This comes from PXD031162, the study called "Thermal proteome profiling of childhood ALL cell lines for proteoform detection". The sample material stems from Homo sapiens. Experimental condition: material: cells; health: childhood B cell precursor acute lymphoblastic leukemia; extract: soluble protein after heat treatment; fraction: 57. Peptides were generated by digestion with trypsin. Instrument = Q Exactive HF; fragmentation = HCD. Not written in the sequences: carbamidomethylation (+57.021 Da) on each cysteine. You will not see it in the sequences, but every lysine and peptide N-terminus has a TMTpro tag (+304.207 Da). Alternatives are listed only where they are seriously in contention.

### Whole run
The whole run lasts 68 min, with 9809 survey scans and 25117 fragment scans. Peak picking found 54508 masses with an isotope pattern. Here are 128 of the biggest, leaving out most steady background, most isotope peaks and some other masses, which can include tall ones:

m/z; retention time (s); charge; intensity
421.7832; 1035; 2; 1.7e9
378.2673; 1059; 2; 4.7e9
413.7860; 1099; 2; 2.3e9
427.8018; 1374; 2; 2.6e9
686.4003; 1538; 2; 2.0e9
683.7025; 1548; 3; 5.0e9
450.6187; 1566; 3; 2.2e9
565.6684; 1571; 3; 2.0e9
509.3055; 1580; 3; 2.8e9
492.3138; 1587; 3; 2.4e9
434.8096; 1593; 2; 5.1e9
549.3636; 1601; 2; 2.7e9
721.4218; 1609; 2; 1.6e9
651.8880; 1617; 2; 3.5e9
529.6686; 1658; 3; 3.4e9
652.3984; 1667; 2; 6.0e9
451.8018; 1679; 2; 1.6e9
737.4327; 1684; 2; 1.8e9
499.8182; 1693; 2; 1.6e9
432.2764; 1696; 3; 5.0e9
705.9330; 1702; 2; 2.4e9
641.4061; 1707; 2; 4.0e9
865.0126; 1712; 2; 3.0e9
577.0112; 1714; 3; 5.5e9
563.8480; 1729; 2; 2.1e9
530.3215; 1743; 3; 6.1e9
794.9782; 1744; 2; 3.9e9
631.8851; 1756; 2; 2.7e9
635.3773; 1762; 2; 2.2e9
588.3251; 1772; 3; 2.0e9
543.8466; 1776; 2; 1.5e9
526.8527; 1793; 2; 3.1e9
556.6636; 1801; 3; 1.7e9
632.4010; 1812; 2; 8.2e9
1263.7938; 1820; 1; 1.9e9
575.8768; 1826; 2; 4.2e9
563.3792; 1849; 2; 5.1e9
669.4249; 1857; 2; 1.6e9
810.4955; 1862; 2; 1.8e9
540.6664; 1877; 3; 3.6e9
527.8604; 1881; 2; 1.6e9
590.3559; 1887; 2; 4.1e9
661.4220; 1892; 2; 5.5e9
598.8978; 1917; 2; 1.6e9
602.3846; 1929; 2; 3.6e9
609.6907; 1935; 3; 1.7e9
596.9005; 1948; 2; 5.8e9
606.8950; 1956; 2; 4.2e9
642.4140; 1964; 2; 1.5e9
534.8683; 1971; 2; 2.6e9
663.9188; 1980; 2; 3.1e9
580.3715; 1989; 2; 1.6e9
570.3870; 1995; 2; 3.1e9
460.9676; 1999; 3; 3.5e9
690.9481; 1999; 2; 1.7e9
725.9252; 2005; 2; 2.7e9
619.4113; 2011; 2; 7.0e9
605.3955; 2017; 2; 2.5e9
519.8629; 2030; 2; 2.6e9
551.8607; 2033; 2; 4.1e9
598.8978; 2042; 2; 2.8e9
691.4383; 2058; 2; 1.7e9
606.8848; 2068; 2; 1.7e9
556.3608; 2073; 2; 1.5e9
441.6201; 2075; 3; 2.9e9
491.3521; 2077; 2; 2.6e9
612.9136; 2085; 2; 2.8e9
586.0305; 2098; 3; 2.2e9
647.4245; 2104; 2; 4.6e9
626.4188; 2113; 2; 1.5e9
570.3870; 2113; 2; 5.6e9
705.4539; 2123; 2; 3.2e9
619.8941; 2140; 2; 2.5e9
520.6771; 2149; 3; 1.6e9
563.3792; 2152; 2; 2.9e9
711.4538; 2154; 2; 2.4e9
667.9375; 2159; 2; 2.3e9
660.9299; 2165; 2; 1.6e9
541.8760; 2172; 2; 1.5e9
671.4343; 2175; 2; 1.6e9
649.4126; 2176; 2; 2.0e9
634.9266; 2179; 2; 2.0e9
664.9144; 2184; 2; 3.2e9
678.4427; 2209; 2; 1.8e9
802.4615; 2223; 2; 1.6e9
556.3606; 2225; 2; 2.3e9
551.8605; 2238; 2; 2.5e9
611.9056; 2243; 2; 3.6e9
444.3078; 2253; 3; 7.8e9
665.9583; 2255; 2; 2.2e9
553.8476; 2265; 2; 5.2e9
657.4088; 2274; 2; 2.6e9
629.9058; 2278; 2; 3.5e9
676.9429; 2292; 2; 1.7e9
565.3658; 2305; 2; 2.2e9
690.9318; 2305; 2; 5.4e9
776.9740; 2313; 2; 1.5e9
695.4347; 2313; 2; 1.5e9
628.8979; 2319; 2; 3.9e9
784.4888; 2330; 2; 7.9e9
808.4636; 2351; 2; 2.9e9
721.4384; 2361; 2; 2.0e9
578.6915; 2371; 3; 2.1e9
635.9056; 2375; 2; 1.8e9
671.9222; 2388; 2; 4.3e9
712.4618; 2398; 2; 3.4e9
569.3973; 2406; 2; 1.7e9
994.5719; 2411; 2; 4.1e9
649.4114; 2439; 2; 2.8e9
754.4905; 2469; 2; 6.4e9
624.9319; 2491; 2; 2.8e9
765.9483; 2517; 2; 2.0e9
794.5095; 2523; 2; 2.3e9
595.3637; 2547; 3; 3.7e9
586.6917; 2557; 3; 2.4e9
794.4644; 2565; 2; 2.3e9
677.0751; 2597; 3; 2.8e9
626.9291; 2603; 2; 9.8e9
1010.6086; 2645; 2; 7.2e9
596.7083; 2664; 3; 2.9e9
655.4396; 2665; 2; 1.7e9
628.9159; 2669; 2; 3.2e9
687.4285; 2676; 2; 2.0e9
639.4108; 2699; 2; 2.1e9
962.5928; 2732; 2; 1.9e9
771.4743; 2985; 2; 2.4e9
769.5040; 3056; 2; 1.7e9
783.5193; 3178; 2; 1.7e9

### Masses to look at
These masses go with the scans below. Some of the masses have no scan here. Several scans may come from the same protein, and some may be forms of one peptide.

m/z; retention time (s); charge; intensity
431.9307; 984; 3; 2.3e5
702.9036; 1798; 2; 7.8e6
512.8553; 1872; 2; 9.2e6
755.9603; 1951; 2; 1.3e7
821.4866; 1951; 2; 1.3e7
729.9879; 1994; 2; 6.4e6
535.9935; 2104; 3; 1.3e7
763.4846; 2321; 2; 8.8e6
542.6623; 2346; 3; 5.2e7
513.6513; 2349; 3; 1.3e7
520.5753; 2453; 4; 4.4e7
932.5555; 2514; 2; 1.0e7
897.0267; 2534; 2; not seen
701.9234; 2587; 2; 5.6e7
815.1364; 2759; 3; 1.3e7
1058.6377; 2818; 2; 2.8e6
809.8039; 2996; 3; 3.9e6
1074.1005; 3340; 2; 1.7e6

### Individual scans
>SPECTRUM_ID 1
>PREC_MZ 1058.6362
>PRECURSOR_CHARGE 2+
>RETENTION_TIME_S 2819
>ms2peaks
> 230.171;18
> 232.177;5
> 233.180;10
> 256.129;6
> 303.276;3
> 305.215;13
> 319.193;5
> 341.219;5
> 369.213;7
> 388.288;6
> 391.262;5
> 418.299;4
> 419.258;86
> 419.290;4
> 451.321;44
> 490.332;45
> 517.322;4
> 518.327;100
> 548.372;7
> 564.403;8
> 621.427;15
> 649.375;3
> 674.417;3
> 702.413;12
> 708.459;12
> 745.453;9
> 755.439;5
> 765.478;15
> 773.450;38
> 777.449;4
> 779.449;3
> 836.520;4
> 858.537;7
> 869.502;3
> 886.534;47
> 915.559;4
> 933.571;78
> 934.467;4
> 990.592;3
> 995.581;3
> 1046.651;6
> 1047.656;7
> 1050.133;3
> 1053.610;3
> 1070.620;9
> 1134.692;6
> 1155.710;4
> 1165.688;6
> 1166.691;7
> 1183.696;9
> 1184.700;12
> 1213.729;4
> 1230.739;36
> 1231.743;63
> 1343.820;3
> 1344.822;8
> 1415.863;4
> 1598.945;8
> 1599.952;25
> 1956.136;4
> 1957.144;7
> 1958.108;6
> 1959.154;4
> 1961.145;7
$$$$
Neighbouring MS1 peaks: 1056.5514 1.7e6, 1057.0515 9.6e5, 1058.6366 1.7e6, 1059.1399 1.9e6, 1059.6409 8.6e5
Fragment annotation: [(451.321, "y(1) +K"), (564.403, "y(2) +L"), (621.427, "y(3) +G"), (708.459, "y(4) +S"), (765.478, "y(5) +G"), (836.520, "y(6) +A"), (933.571, "y(7) +P"), (1046.651, "y(8) +L"), (1230.739, "y(10) +PS"), (1343.820, "y(11) +L"), (1598.945, "y(14) +PSA"), (419.258, "b(1) +N"), (518.327, "b(2) +V"), (702.413, "b(4) +PS"), (773.450, "b(5) +A"), (886.534, "b(6) +L"), (1070.620, "b(8) +PS"), (1183.696, "b(9) +L"), (915.559, "y(7)-H2O"), (755.439, "b(5)-H2O"), (869.502, "b(6)-NH3"), (1165.688, "b(9)-H2O"), (391.262, "a(1)"), (490.332, "a(2)"), (674.417, "a(4)"), (745.453, "a(5)"), (858.537, "a(6)"), (1155.710, "a(9)"), (256.129, "internal PSA"), (369.213, "internal PSAL"), (305.215, "tag ion"), (1047.656, "y(8) 13C"), (1166.691, "b(9)-H2O 13C"), (1184.700, "b(9) 13C")]
Suggested sequence: NVPSALPSLPAGSGLK [99%]

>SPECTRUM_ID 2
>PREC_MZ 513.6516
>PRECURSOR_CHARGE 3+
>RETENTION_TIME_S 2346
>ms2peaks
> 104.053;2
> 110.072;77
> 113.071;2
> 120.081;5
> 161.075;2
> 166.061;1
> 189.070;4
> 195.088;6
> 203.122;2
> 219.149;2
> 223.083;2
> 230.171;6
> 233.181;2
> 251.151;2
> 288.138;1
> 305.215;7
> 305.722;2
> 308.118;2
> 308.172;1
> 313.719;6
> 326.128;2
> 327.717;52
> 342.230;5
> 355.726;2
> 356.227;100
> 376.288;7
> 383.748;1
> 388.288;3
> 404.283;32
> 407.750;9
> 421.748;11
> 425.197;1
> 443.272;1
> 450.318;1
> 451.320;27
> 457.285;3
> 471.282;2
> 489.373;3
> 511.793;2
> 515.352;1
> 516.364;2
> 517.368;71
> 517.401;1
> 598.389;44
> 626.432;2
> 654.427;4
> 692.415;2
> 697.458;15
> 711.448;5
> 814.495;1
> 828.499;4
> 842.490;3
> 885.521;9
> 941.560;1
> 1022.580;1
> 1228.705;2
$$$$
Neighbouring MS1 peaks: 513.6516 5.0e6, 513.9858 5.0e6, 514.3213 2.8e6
Fragment annotation: [(451.320, "y(1) +K"), (598.389, "y(2) +F"), (697.458, "y(3) +V"), (828.499, "y(4) +M"), (885.521, "y(5) +G"), (1022.580, "y(6) +H"), (511.793, "y(6)(2+)"), (404.283, "b(1) +V"), (517.368, "b(2) +L"), (654.427, "b(3) +H"), (327.717, "b(3)(2+)"), (711.448, "b(4) +G"), (356.227, "b(4)(2+)"), (842.490, "b(5) +M"), (421.748, "b(5)(2+)"), (941.560, "b(6) +V"), (471.282, "b(6)(2+)"), (376.288, "a(1)"), (489.373, "a(2)"), (626.432, "a(3)"), (814.495, "a(5)"), (161.075, "internal GM-CO"), (189.070, "internal GM"), (195.088, "internal HG"), (251.151, "internal LH"), (288.138, "internal GMV"), (308.172, "internal LHG"), (326.128, "internal HGM"), (425.197, "internal HGMV"), (104.053, "immonium M"), (110.072, "immonium H"), (120.081, "immonium F"), (305.215, "tag ion")]
Suggested sequence: VLHGMVFK [99%]

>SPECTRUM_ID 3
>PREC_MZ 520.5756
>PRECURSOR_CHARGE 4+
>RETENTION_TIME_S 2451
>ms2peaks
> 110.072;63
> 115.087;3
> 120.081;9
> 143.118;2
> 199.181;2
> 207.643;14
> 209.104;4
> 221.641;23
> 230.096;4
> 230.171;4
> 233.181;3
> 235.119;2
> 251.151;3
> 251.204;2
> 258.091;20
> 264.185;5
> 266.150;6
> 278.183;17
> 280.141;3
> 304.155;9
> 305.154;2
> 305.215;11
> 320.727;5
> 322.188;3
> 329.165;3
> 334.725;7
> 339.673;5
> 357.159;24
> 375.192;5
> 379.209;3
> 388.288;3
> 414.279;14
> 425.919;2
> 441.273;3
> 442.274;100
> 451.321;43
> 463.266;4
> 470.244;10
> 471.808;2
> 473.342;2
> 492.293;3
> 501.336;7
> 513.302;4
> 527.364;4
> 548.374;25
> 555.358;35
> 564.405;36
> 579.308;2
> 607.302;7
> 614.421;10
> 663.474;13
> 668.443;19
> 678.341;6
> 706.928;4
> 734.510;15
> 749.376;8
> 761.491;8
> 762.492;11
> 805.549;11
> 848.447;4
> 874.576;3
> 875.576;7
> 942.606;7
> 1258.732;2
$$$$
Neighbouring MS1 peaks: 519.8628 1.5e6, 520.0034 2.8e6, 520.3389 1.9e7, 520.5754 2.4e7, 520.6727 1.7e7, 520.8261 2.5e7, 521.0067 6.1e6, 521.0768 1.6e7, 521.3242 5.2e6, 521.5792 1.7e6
Fragment annotation: [(451.321, "y(1) +K"), (564.405, "y(2) +L"), (663.474, "y(3) +V"), (734.510, "y(4) +A"), (805.549, "y(5) +A"), (942.606, "y(6) +H"), (471.808, "y(6)(2+)"), (442.274, "b(1) +H"), (221.641, "b(1)(2+)"), (555.358, "b(2) +L"), (278.183, "b(2)(2+)"), (668.443, "b(3) +L"), (334.725, "b(3)(2+)"), (463.266, "b(5)(2+) +PC"), (414.279, "a(1)"), (527.364, "a(2)"), (209.104, "internal HA"), (230.096, "internal PC-CO"), (251.151, "internal IH"), (258.091, "internal PC"), (280.141, "internal HAA"), (322.188, "internal IHA"), (357.159, "internal PCV"), (379.209, "internal HAAV"), (470.244, "internal LPCV"), (607.302, "internal PCVIH"), (678.341, "internal PCVIHA"), (110.072, "immonium H"), (305.215, "tag ion")]
Suggested sequence: HLLPCVIHAAVLK [99%]

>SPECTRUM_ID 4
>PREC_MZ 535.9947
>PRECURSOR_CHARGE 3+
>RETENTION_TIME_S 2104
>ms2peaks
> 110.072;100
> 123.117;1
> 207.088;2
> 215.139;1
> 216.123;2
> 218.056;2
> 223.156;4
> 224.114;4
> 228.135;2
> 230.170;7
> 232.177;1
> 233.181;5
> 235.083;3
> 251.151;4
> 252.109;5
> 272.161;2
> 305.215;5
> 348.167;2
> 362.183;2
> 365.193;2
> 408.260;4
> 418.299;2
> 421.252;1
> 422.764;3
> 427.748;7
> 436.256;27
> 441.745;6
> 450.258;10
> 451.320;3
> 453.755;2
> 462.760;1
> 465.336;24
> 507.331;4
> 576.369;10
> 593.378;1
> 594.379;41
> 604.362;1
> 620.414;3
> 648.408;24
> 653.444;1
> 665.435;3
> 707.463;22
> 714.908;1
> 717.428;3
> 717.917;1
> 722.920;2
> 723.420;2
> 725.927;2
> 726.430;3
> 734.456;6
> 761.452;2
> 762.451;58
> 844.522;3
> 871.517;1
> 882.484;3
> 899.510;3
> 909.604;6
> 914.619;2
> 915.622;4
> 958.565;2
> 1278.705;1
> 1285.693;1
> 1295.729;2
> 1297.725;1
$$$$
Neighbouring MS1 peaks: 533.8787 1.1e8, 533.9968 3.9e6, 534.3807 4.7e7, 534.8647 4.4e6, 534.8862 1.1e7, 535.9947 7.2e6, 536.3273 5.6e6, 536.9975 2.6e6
Fragment annotation: [(451.320, "y(1) +K"), (594.379, "y(2) +E[Methyl]"), (707.463, "y(3) +L"), (844.522, "y(4) +H"), (422.764, "y(4)(2+)"), (958.565, "y(5) +N"), (436.256, "b(1) +M"), (648.408, "b(3) +VI"), (762.451, "b(4) +N"), (899.510, "b(5) +H"), (450.258, "b(5)(2+)"), (576.369, "y(2)-H2O"), (882.484, "b(5)-NH3"), (441.745, "b(5)-NH3(2+)"), (408.260, "a(1)"), (507.331, "a(2)"), (620.414, "a(3)"), (734.456, "a(4)"), (871.517, "a(5)"), (223.156, "internal HL-CO"), (224.114, "internal NH-CO"), (228.135, "internal IN"), (251.151, "internal HL"), (252.109, "internal NH"), (365.193, "internal INH"), (110.072, "immonium H"), (305.215, "tag ion")]
Suggested sequence: MVINHLE[Methyl]K [90%]

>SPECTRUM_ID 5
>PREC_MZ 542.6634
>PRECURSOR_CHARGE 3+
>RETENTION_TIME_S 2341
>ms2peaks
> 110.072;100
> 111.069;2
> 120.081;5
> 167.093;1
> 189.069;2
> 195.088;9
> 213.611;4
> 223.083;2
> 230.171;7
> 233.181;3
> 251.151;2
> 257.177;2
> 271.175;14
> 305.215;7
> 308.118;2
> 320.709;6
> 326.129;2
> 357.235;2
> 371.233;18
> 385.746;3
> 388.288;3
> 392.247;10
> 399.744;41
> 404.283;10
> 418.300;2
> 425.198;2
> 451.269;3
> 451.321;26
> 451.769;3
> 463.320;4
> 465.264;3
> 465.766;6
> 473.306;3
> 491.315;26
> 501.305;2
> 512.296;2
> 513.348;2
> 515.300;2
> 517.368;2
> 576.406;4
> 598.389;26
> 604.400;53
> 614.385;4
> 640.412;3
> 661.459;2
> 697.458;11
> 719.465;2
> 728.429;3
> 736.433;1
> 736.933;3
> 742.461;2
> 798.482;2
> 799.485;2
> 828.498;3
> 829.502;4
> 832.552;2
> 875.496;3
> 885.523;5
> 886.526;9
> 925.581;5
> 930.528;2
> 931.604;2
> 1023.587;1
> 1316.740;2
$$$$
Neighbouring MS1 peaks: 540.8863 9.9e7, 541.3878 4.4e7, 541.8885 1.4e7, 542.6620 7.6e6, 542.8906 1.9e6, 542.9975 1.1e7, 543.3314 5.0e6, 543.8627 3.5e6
Compared with scan 2, the neutral mass is about 87.04 Da heavier. Shared peaks include scan 2's y(1), y(2), y(3), y(4) and y(5). Shifted by that mass, divided by the ion's charge: that scan's b(1) to 491.315 (b(2) here), b(2) to 604.400 (b(3) here), b(3)(2+) to 371.233 (b(4)(2+) here), b(4) to 798.482 (b(5) here), b(4)(2+) to 399.744 (b(5)(2+) here).
Fragment annotation: [(451.321, "y(1) +K"), (598.389, "y(2) +F"), (697.458, "y(3) +V"), (828.498, "y(4) +M"), (885.523, "y(5) +G"), (392.247, "b(1) +S"), (491.315, "b(2) +V"), (604.400, "b(3) +L"), (371.233, "b(4)(2+) +H"), (798.482, "b(5) +G"), (399.744, "b(5)(2+)"), (465.264, "b(6)(2+) +M"), (473.306, "b(2)-H2O"), (463.320, "a(2)"), (576.406, "a(3)"), (167.093, "internal HG-CO"), (189.069, "internal GM"), (195.088, "internal HG"), (251.151, "internal LH"), (326.129, "internal HGM"), (425.198, "internal HGMV"), (110.072, "immonium H"), (120.081, "immonium F"), (305.215, "tag ion")]
Suggested sequence: SVLHGMVFK [99%]

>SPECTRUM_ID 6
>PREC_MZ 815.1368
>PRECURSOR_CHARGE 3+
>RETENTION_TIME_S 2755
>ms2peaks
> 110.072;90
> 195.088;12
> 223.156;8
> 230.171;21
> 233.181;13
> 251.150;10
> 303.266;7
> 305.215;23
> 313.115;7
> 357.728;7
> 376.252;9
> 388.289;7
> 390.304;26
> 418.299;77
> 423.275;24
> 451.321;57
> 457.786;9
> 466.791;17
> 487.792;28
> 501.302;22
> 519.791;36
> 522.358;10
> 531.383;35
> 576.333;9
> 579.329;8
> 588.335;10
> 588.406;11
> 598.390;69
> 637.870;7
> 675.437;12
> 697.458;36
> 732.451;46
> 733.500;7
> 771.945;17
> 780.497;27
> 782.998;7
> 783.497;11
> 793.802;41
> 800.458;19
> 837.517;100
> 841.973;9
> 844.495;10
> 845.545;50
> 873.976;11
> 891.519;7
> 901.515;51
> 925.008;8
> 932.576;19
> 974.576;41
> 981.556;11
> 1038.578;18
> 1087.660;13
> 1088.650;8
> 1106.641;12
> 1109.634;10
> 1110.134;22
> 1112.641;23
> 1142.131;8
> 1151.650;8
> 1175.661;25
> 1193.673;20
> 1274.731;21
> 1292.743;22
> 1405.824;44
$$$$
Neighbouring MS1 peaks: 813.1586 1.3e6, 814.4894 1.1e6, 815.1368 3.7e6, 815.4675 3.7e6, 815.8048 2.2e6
Compared with scan 5, the neutral mass is about 817.42 Da heavier. Recurring here: scan 5's y(1), y(2) and y(3). Moved by the same mass, divided by the ion's charge: that scan's b(6)(2+) to 873.976 (b(15)(2+) here).
Fragment annotation: [(451.321, "y(1) +K"), (598.390, "y(2) +F"), (697.458, "y(3) +V"), (844.495, "y(4) +M[Oxidation]"), (901.515, "y(5) +G"), (1038.578, "y(6) +H"), (519.791, "y(6)(2+)"), (1151.650, "y(7) +L"), (576.333, "y(7)(2+)"), (418.299, "b(1) +I"), (531.383, "b(2) +L"), (588.406, "b(3) +G"), (675.437, "b(4) +S"), (845.545, "b(6) +GI"), (932.576, "b(7) +S"), (1106.641, "b(9) +SS"), (1193.673, "b(10) +S"), (1292.743, "b(11) +V"), (1405.824, "b(12) +L"), (771.945, "b(13)(2+) +H"), (800.458, "b(14)(2+) +G"), (873.976, "b(15)(2+) +M[Oxidation]"), (780.497, "y(4)-CH4SO"), (837.517, "y(5)-CH4SO"), (974.576, "y(6)-CH4SO"), (487.792, "y(6)-CH4SO(2+)"), (1087.660, "y(7)-CH4SO"), (1175.661, "b(10)-H2O"), (1274.731, "b(11)-H2O"), (390.304, "a(1)"), (793.802, "precursor-CH4SO(3+)"), (195.088, "internal HG"), (223.156, "internal LH-CO"), (251.150, "internal LH"), (110.072, "immonium H"), (305.215, "tag ion")]
Suggested sequence: ILGSGISSSSVLHGM[Oxidation]VFK [99%]

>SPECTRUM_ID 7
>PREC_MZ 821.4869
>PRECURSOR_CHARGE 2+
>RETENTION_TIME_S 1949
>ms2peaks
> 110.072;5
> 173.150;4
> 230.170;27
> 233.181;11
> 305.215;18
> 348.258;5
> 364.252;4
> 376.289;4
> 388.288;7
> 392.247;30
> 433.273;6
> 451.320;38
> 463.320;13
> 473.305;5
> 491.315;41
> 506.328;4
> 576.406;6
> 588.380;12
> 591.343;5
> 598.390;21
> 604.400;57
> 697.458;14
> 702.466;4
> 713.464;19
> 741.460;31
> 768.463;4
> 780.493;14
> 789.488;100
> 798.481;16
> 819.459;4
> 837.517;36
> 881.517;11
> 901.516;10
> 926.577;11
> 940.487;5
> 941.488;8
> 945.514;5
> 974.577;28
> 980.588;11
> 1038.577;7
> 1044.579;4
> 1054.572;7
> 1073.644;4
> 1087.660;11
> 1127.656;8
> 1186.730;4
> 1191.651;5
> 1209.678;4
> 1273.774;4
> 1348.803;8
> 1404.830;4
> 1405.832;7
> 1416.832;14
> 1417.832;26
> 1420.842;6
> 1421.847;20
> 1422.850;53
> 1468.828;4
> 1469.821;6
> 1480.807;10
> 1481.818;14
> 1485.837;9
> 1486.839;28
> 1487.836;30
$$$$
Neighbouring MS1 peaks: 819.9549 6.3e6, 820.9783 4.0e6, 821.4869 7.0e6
Compared with scan 5, this peptide measures about 15.99 Da heavier. Recurring here: scan 5's b(1), b(2), b(3), b(5), y(1), y(2) and y(3). Moved by the same mass: scan 5's y(5) to 901.516.
Fragment annotation: [(451.320, "y(1) +K"), (598.390, "y(2) +F"), (697.458, "y(3) +V"), (901.516, "y(5) +GM[Oxidation]"), (1038.577, "y(6) +H"), (392.247, "b(1) +S"), (491.315, "b(2) +V"), (604.400, "b(3) +L"), (741.460, "b(4) +H"), (798.481, "b(5) +G"), (945.514, "b(6) +M[Oxidation]"), (1044.579, "b(7) +V"), (1191.651, "b(8) +F"), (780.493, "y(4)-CH4SO"), (837.517, "y(5)-CH4SO"), (974.577, "y(6)-CH4SO"), (1087.660, "y(7)-CH4SO"), (1186.730, "y(8)-CH4SO"), (473.305, "b(2)-H2O"), (881.517, "b(6)-CH4SO"), (980.588, "b(7)-CH4SO"), (1127.656, "b(8)-CH4SO"), (364.252, "a(1)"), (463.320, "a(2)"), (576.406, "a(3)"), (713.464, "a(4)"), (789.488, "precursor-CH4SO(2+)"), (110.072, "immonium H"), (305.215, "tag ion")]
Suggested sequence: SVLHGM[Oxidation]VFK [99%]

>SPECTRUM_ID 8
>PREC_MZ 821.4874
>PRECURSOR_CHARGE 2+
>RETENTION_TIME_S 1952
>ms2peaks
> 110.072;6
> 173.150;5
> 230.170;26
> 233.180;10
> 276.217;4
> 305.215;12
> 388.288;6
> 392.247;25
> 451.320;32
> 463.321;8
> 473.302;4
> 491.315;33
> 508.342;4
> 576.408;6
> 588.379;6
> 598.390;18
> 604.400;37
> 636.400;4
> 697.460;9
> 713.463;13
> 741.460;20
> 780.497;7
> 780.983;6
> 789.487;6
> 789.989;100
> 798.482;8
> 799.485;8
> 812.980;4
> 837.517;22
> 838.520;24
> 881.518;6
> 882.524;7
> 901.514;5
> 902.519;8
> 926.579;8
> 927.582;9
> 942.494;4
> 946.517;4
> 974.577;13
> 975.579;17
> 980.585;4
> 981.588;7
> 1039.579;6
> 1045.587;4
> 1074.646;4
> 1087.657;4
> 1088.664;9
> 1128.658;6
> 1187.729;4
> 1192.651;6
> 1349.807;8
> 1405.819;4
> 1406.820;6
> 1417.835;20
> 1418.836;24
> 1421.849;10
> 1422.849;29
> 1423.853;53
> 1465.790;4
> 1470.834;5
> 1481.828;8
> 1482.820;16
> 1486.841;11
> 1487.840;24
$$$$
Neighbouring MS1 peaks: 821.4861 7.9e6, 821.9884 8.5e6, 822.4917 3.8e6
Same precursor as scan 7 and at about the same time. Shared peaks include scan 7's b(2), b(3), b(4), b(5), y(1), y(2), y(3) and y(5).
Fragment annotation: [(451.320, "y(1) +K"), (598.390, "y(2) +F"), (697.460, "y(3) +V"), (901.514, "y(5) +GM[Oxidation]"), (392.247, "b(1) +S"), (491.315, "b(2) +V"), (604.400, "b(3) +L"), (741.460, "b(4) +H"), (798.482, "b(5) +G"), (780.497, "y(4)-CH4SO"), (837.517, "y(5)-CH4SO"), (974.577, "y(6)-CH4SO"), (1087.657, "y(7)-CH4SO"), (473.302, "b(2)-H2O"), (881.518, "b(6)-CH4SO"), (980.585, "b(7)-CH4SO"), (463.321, "a(2)"), (576.408, "a(3)"), (713.463, "a(4)"), (789.487, "precursor-CH4SO(2+)"), (812.980, "precursor-NH3(2+)"), (110.072, "immonium H"), (305.215, "tag ion")]
Suggested sequence: SVLHGM[Oxidation]VFK [99%]

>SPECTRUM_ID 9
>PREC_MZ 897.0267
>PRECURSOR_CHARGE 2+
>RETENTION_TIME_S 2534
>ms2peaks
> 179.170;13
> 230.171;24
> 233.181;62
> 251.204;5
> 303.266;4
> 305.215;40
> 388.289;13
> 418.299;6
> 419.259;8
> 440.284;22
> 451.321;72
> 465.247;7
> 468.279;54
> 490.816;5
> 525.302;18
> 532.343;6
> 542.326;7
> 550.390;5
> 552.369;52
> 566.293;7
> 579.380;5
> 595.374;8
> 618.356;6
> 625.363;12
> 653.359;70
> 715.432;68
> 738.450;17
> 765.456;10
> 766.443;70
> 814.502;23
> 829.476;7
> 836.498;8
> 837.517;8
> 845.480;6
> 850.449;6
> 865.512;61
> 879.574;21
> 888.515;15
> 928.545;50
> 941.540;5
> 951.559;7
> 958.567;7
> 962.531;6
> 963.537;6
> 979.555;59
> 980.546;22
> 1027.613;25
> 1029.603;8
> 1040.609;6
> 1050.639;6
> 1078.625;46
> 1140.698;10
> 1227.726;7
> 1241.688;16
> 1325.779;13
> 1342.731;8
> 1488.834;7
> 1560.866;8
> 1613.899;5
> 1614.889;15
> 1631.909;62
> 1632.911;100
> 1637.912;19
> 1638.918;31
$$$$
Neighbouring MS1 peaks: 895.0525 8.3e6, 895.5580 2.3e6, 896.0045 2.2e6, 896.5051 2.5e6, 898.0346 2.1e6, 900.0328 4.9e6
Fragment annotation: [(451.321, "y(1) +K"), (552.369, "y(2) +T"), (715.432, "y(3) +Y"), (814.502, "y(4) +V"), (928.545, "y(5) +N"), (1027.613, "y(6) +V"), (1140.698, "y(7) +L"), (1325.779, "y(9) +GQ"), (468.279, "b(1) +Y"), (525.302, "b(2) +G"), (653.359, "b(3) +Q"), (766.443, "b(4) +L"), (865.512, "b(5) +V"), (979.555, "b(6) +N"), (1078.625, "b(7) +V"), (1241.688, "b(8) +Y"), (1342.731, "b(9) +T"), (962.531, "b(6)-NH3"), (440.284, "a(1)"), (625.363, "a(3)"), (738.450, "a(4)"), (837.517, "a(5)"), (951.559, "a(6)"), (888.515, "precursor-NH3(2+)"), (305.215, "tag ion"), (963.537, "b(6)-NH3 13C")]
Suggested sequence: YGQLVNVYTK [99%]
Likely also present: NQALNIAWQK (2+, m/z 897.53): y(2) 579.380, b(3) 618.356, y(3) 765.456, y(4) 836.498, b(5) 845.480, b(6) 958.567, b(7) 1029.603

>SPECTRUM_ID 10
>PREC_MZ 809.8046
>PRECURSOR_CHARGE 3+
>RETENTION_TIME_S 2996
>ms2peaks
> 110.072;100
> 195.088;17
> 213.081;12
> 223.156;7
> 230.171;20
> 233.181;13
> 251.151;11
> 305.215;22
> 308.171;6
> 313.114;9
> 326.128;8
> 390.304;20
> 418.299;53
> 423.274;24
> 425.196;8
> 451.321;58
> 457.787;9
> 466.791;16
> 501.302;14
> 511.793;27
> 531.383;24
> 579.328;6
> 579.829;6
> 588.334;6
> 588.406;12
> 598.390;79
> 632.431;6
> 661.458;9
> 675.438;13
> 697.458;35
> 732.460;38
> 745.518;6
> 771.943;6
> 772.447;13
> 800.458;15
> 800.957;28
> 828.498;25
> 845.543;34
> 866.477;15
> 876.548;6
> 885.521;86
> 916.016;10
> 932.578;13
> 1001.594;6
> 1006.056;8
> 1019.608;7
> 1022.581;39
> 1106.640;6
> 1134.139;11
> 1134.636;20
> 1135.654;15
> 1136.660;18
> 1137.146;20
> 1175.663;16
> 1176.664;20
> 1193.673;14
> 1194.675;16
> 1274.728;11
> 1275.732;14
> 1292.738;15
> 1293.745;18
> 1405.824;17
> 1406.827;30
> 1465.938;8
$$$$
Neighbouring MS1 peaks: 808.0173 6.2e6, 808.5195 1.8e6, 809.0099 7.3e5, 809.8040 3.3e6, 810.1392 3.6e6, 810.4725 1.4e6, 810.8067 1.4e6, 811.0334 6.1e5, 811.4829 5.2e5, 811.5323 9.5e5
Compared with scan 6, this peptide measures about 16.00 Da lighter. Shared peaks include that scan's b(10), b(11), b(12), b(13)(2+), b(14)(2+), y(1), y(2) and y(3). Shifted by that mass, divided by the ion's charge: scan 6's y(4) to 828.498, y(5) to 885.521, y(6) to 1022.581, y(6)(2+) to 511.793, y(7) to 1135.654.
Fragment annotation: [(451.321, "y(1) +K"), (598.390, "y(2) +F"), (697.458, "y(3) +V"), (828.498, "y(4) +M"), (885.521, "y(5) +G"), (1022.581, "y(6) +H"), (511.793, "y(6)(2+)"), (1135.654, "y(7) +L"), (418.299, "b(1) +I"), (531.383, "b(2) +L"), (588.406, "b(3) +G"), (675.438, "b(4) +S"), (732.460, "b(5) +G"), (845.543, "b(6) +I"), (932.578, "b(7) +S"), (1019.608, "b(8) +S"), (1106.640, "b(9) +S"), (1193.673, "b(10) +S"), (1292.738, "b(11) +V"), (1405.824, "b(12) +L"), (771.943, "b(13)(2+) +H"), (800.458, "b(14)(2+) +G"), (1001.594, "b(8)-H2O"), (1175.663, "b(10)-H2O"), (1274.728, "b(11)-H2O"), (390.304, "a(1)"), (195.088, "internal HG"), (223.156, "internal LH-CO"), (251.151, "internal LH"), (308.171, "internal LHG"), (326.128, "internal HGM"), (425.196, "internal HGMV"), (110.072, "immonium H"), (305.215, "tag ion"), (800.957, "b(14)(2+) 13C"), (1136.660, "y(7) 13C"), (1176.664, "b(10)-H2O 13C"), (1194.675, "b(10) 13C"), (1275.732, "b(11)-H2O 13C"), (1293.745, "b(11) 13C")]
Suggested sequence: ILGSGISSSSVLHGMVFK [99%]

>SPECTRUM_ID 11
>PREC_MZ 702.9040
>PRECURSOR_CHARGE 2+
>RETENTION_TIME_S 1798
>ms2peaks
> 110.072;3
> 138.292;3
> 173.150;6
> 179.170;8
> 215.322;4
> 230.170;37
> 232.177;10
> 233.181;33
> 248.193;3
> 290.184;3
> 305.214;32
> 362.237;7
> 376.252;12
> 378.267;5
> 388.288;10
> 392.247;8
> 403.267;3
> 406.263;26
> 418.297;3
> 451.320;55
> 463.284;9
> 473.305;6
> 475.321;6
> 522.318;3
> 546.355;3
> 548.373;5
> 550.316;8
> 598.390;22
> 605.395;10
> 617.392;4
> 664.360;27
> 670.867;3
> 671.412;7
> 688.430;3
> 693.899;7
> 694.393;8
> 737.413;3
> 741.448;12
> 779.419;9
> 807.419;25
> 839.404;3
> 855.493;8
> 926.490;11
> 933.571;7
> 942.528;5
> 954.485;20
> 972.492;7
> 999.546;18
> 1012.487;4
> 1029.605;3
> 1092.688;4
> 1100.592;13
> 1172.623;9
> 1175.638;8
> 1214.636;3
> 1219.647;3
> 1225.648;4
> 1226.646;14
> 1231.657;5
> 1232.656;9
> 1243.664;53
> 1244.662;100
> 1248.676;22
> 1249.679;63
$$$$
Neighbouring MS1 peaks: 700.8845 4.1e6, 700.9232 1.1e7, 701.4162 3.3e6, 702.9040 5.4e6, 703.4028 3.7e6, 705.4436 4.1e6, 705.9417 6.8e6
Fragment annotation: [(451.320, "y(1) +K"), (598.390, "y(2) +F"), (741.448, "y(3) +E[Methyl]"), (855.493, "y(4) +N"), (942.528, "y(5) +S"), (999.546, "y(6) +G"), (406.263, "b(1) +T"), (463.284, "b(2) +G"), (550.316, "b(3) +S"), (664.360, "b(4) +N"), (807.419, "b(5) +E[Methyl]"), (954.485, "b(6) +F"), (378.267, "a(1)"), (522.318, "a(3)"), (779.419, "a(5)"), (926.490, "a(6)"), (693.899, "precursor-H2O(2+)"), (694.393, "precursor-NH3(2+)"), (305.214, "tag ion")]
Suggested sequence: TGSNE[Methyl]FK [90%]

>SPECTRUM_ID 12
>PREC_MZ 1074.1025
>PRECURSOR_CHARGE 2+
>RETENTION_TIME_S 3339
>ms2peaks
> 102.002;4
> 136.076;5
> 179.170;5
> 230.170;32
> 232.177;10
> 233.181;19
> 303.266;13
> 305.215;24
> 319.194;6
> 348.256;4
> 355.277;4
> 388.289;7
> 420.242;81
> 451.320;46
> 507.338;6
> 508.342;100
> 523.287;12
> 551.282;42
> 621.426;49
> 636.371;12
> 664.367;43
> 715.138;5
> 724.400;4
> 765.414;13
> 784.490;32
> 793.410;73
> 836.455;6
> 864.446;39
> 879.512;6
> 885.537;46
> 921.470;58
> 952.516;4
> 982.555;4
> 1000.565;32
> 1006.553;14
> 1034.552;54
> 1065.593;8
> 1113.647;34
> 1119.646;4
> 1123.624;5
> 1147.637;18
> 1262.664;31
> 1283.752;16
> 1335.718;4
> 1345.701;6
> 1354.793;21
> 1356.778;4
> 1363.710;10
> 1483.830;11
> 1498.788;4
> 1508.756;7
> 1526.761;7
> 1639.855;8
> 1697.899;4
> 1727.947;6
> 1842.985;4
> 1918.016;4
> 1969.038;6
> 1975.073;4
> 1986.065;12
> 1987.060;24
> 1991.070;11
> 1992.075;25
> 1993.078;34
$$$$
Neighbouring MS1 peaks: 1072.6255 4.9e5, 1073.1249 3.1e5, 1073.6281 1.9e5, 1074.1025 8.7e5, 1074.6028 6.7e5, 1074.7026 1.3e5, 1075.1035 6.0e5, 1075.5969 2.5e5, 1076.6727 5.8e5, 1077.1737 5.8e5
Fragment annotation: [(451.320, "y(1) +K"), (508.342, "y(2) +G"), (621.426, "y(3) +L"), (784.490, "y(4) +Y"), (885.537, "y(5) +T"), (1000.565, "y(6) +D"), (1113.647, "y(7) +L"), (1283.752, "y(9) +GI"), (1354.793, "y(10) +A"), (1483.830, "y(11) +E"), (1727.947, "y(13) +ML"), (420.242, "b(1) +D"), (551.282, "b(2) +M"), (664.367, "b(3) +L"), (793.410, "b(4) +E"), (864.446, "b(5) +A"), (921.470, "b(6) +G"), (1034.552, "b(7) +I"), (1147.637, "b(8) +L"), (1262.664, "b(9) +D"), (1363.710, "b(10) +T"), (1526.761, "b(11) +Y"), (1639.855, "b(12) +L"), (982.555, "y(6)-H2O"), (1345.701, "b(10)-H2O"), (1508.756, "b(11)-H2O"), (523.287, "a(2)"), (636.371, "a(3)"), (765.414, "a(4)"), (836.455, "a(5)"), (1006.553, "a(7)"), (1119.646, "a(8)"), (1335.718, "a(10)"), (1498.788, "a(11)"), (1065.593, "precursor-NH3(2+)"), (136.076, "immonium Y"), (305.215, "tag ion")]
Suggested sequence: DMLEAGILDTYLGK [99%]

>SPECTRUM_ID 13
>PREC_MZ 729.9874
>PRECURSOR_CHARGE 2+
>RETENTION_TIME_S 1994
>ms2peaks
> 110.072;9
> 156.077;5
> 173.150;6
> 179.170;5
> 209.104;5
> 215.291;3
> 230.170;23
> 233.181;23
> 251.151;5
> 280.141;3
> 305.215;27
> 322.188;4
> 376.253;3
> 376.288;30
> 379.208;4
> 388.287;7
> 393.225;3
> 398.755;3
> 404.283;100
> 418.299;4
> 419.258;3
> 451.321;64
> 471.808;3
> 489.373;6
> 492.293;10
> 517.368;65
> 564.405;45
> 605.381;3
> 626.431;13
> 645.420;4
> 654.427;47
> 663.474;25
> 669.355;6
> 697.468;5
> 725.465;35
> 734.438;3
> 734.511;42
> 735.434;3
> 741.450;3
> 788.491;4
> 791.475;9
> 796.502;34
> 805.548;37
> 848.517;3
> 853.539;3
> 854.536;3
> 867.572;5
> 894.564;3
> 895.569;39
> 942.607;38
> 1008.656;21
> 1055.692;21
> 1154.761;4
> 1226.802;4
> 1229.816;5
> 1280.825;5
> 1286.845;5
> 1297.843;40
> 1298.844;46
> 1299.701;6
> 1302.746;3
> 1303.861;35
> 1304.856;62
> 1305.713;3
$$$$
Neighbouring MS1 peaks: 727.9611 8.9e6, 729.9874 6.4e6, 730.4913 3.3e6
Relative to scan 3, this peptide measures about 620.31 Da lighter. The peaks in common include scan 3's y(1), y(2), y(3), y(4), y(5), y(6) and y(6)(2+).
Fragment annotation: [(451.321, "y(1) +K"), (564.405, "y(2) +L"), (663.474, "y(3) +V"), (734.511, "y(4) +A"), (805.548, "y(5) +A"), (942.607, "y(6) +H"), (471.808, "y(6)(2+)"), (1055.692, "y(7) +I"), (404.283, "b(1) +V"), (517.368, "b(2) +I"), (654.427, "b(3) +H"), (725.465, "b(4) +A"), (796.502, "b(5) +A"), (398.755, "b(5)(2+)"), (895.569, "b(6) +V"), (1008.656, "b(7) +L"), (376.288, "a(1)"), (489.373, "a(2)"), (626.431, "a(3)"), (697.468, "a(4)"), (867.572, "a(6)"), (209.104, "internal HA"), (251.151, "internal IH"), (280.141, "internal HAA"), (322.188, "internal IHA"), (379.208, "internal HAAV"), (393.225, "internal IHAA"), (110.072, "immonium H"), (305.215, "tag ion")]
Suggested sequence: VIHAAVLK [99%]

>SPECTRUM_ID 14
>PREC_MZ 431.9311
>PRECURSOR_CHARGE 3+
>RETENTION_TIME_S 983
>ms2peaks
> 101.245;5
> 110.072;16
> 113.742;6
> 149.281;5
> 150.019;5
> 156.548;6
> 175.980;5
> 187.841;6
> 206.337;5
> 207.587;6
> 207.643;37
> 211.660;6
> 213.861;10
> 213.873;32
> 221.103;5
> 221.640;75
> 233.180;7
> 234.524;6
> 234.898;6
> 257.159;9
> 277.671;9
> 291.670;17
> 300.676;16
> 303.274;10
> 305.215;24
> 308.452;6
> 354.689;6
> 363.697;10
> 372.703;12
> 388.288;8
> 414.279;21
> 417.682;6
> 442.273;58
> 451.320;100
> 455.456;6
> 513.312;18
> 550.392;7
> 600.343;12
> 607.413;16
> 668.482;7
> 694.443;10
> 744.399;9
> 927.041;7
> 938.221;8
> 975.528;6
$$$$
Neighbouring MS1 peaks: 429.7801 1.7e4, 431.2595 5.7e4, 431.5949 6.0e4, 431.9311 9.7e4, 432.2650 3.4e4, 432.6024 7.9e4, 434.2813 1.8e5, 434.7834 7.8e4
Fragment annotation: [(451.320, "y(1) +K"), (550.392, "y(2) +V"), (607.413, "y(3) +G"), (694.443, "y(4) +S"), (442.273, "b(1) +H"), (221.640, "b(1)(2+)"), (513.312, "b(2) +A"), (257.159, "b(2)(2+)"), (600.343, "b(3) +S"), (300.676, "b(3)(2+)"), (744.399, "b(5) +SG"), (372.703, "b(5)(2+)"), (291.670, "b(3)-H2O(2+)"), (363.697, "b(5)-H2O(2+)"), (414.279, "a(1)"), (110.072, "immonium H"), (305.215, "tag ion")]
Suggested sequence: HASSGVK [99%]

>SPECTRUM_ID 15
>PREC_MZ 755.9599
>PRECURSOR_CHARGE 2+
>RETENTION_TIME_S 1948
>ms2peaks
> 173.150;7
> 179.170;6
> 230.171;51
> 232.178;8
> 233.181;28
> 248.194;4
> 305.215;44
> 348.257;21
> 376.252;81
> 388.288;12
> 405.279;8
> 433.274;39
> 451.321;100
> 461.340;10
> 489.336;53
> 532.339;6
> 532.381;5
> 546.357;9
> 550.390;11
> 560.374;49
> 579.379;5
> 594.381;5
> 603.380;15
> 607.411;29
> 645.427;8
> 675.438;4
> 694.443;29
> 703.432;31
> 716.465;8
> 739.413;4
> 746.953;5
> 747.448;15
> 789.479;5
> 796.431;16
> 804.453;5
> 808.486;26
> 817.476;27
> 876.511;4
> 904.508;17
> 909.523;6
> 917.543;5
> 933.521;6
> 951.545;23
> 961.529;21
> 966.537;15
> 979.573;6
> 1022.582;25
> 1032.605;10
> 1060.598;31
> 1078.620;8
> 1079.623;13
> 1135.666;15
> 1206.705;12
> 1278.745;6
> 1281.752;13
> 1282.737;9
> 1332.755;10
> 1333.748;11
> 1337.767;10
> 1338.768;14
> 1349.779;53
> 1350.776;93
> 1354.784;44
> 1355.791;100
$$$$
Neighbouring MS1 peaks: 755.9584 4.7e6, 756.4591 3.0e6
Fragment annotation: [(451.321, "y(1) +K"), (550.390, "y(2) +V"), (607.411, "y(3) +G"), (694.443, "y(4) +S"), (808.486, "y(5) +N"), (951.545, "y(6) +E[Methyl]"), (1022.582, "y(7) +A"), (1135.666, "y(8) +L"), (376.252, "b(1) +A"), (489.336, "b(2) +L"), (560.374, "b(3) +A"), (703.432, "b(4) +E[Methyl]"), (817.476, "b(5) +N"), (904.508, "b(6) +S"), (961.529, "b(7) +G"), (1060.598, "b(8) +V"), (348.257, "a(1)"), (461.340, "a(2)"), (532.381, "a(3)"), (675.438, "a(4)"), (789.479, "a(5)"), (876.511, "a(6)"), (1032.605, "a(8)"), (746.953, "precursor-H2O(2+)"), (747.448, "precursor-NH3(2+)"), (305.215, "tag ion")]
Suggested sequence: ALAE[Methyl]NSGVK [90%]

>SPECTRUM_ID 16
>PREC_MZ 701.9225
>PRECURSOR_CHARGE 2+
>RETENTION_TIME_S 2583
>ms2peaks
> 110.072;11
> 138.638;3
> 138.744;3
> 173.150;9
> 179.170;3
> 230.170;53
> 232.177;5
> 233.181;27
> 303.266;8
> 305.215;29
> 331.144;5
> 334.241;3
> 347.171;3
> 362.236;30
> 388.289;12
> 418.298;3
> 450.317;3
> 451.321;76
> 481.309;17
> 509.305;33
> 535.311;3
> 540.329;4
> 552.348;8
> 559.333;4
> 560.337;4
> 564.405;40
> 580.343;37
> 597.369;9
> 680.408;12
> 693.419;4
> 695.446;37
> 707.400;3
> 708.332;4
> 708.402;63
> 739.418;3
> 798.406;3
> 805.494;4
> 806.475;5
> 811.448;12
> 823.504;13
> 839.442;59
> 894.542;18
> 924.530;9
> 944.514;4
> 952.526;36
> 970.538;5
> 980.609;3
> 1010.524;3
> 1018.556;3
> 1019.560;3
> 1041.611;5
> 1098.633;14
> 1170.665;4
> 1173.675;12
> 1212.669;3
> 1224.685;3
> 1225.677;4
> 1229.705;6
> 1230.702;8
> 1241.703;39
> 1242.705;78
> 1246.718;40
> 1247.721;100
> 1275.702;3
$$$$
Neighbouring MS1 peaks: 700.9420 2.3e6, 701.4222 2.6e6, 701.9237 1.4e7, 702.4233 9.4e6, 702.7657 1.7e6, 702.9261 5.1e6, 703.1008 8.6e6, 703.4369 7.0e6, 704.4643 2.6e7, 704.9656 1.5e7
Fragment annotation: [(451.321, "y(1) +K"), (564.405, "y(2) +L"), (695.446, "y(3) +M"), (823.504, "y(4) +Q"), (894.542, "y(5) +A"), (1041.611, "y(6) +F"), (362.236, "b(1) +G"), (509.305, "b(2) +F"), (580.343, "b(3) +A"), (708.402, "b(4) +Q"), (839.442, "b(5) +M"), (952.526, "b(6) +L"), (805.494, "y(4)-H2O"), (806.475, "y(4)-NH3"), (334.241, "a(1)"), (481.309, "a(2)"), (552.348, "a(3)"), (680.408, "a(4)"), (811.448, "a(5)"), (924.530, "a(6)"), (331.144, "internal AQM"), (347.171, "internal FAQ"), (305.215, "tag ion")]
Suggested sequence: GFAQMLK [99%]

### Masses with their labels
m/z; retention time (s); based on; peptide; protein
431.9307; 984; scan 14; HASSGVK; HIP1R
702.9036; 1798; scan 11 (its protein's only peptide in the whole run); TGSNE[Methyl]FK; BUB3 (rests on one peptide)
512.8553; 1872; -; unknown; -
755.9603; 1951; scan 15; ALAE[Methyl]NSGVK; CCT8
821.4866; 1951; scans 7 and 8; SVLHGM[Oxidation]VFK; CCT8
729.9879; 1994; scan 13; VIHAAVLK; RAB3GAP1
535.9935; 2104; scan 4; MVINHLE[Methyl]K; CCT8
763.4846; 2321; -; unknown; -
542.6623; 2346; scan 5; SVLHGMVFK; CCT8
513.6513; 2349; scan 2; VLHGMVFK; CCT8
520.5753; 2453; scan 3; HLLPCVIHAAVLK; RAB3GAP1
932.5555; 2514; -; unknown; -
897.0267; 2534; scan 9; YGQLVNVYTK; HIP1R
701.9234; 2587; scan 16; GFAQMLK; CCT8
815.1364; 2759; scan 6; ILGSGISSSSVLHGM[Oxidation]VFK; CCT8
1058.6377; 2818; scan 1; NVPSALPSLPAGSGLK; CFDP1
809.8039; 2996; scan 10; ILGSGISSSSVLHGMVFK; CCT8
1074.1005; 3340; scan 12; DMLEAGILDTYLGK; CCT8

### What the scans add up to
- Scans 2, 4, 5, 6, 7, 8, 10, 12, 15 and 16: 7 peptides of T-complex protein 1 subunit theta (CCT8, P50990). These scans cover residues 10-16, 55-62, 207-224, 451-459 and 491-504 of its 548 residues.
- Scans 3 and 13: 2 peptides of Rab3 GTPase-activating protein catalytic subunit (RAB3GAP1, Q15042). These scans cover residues 779-791 of its 981 residues.
- Scans 9 and 14: 2 peptides of Huntingtin-interacting protein 1-related protein (HIP1R, O75146). These scans cover residues 126-135 and 810-816 of its 1068 residues.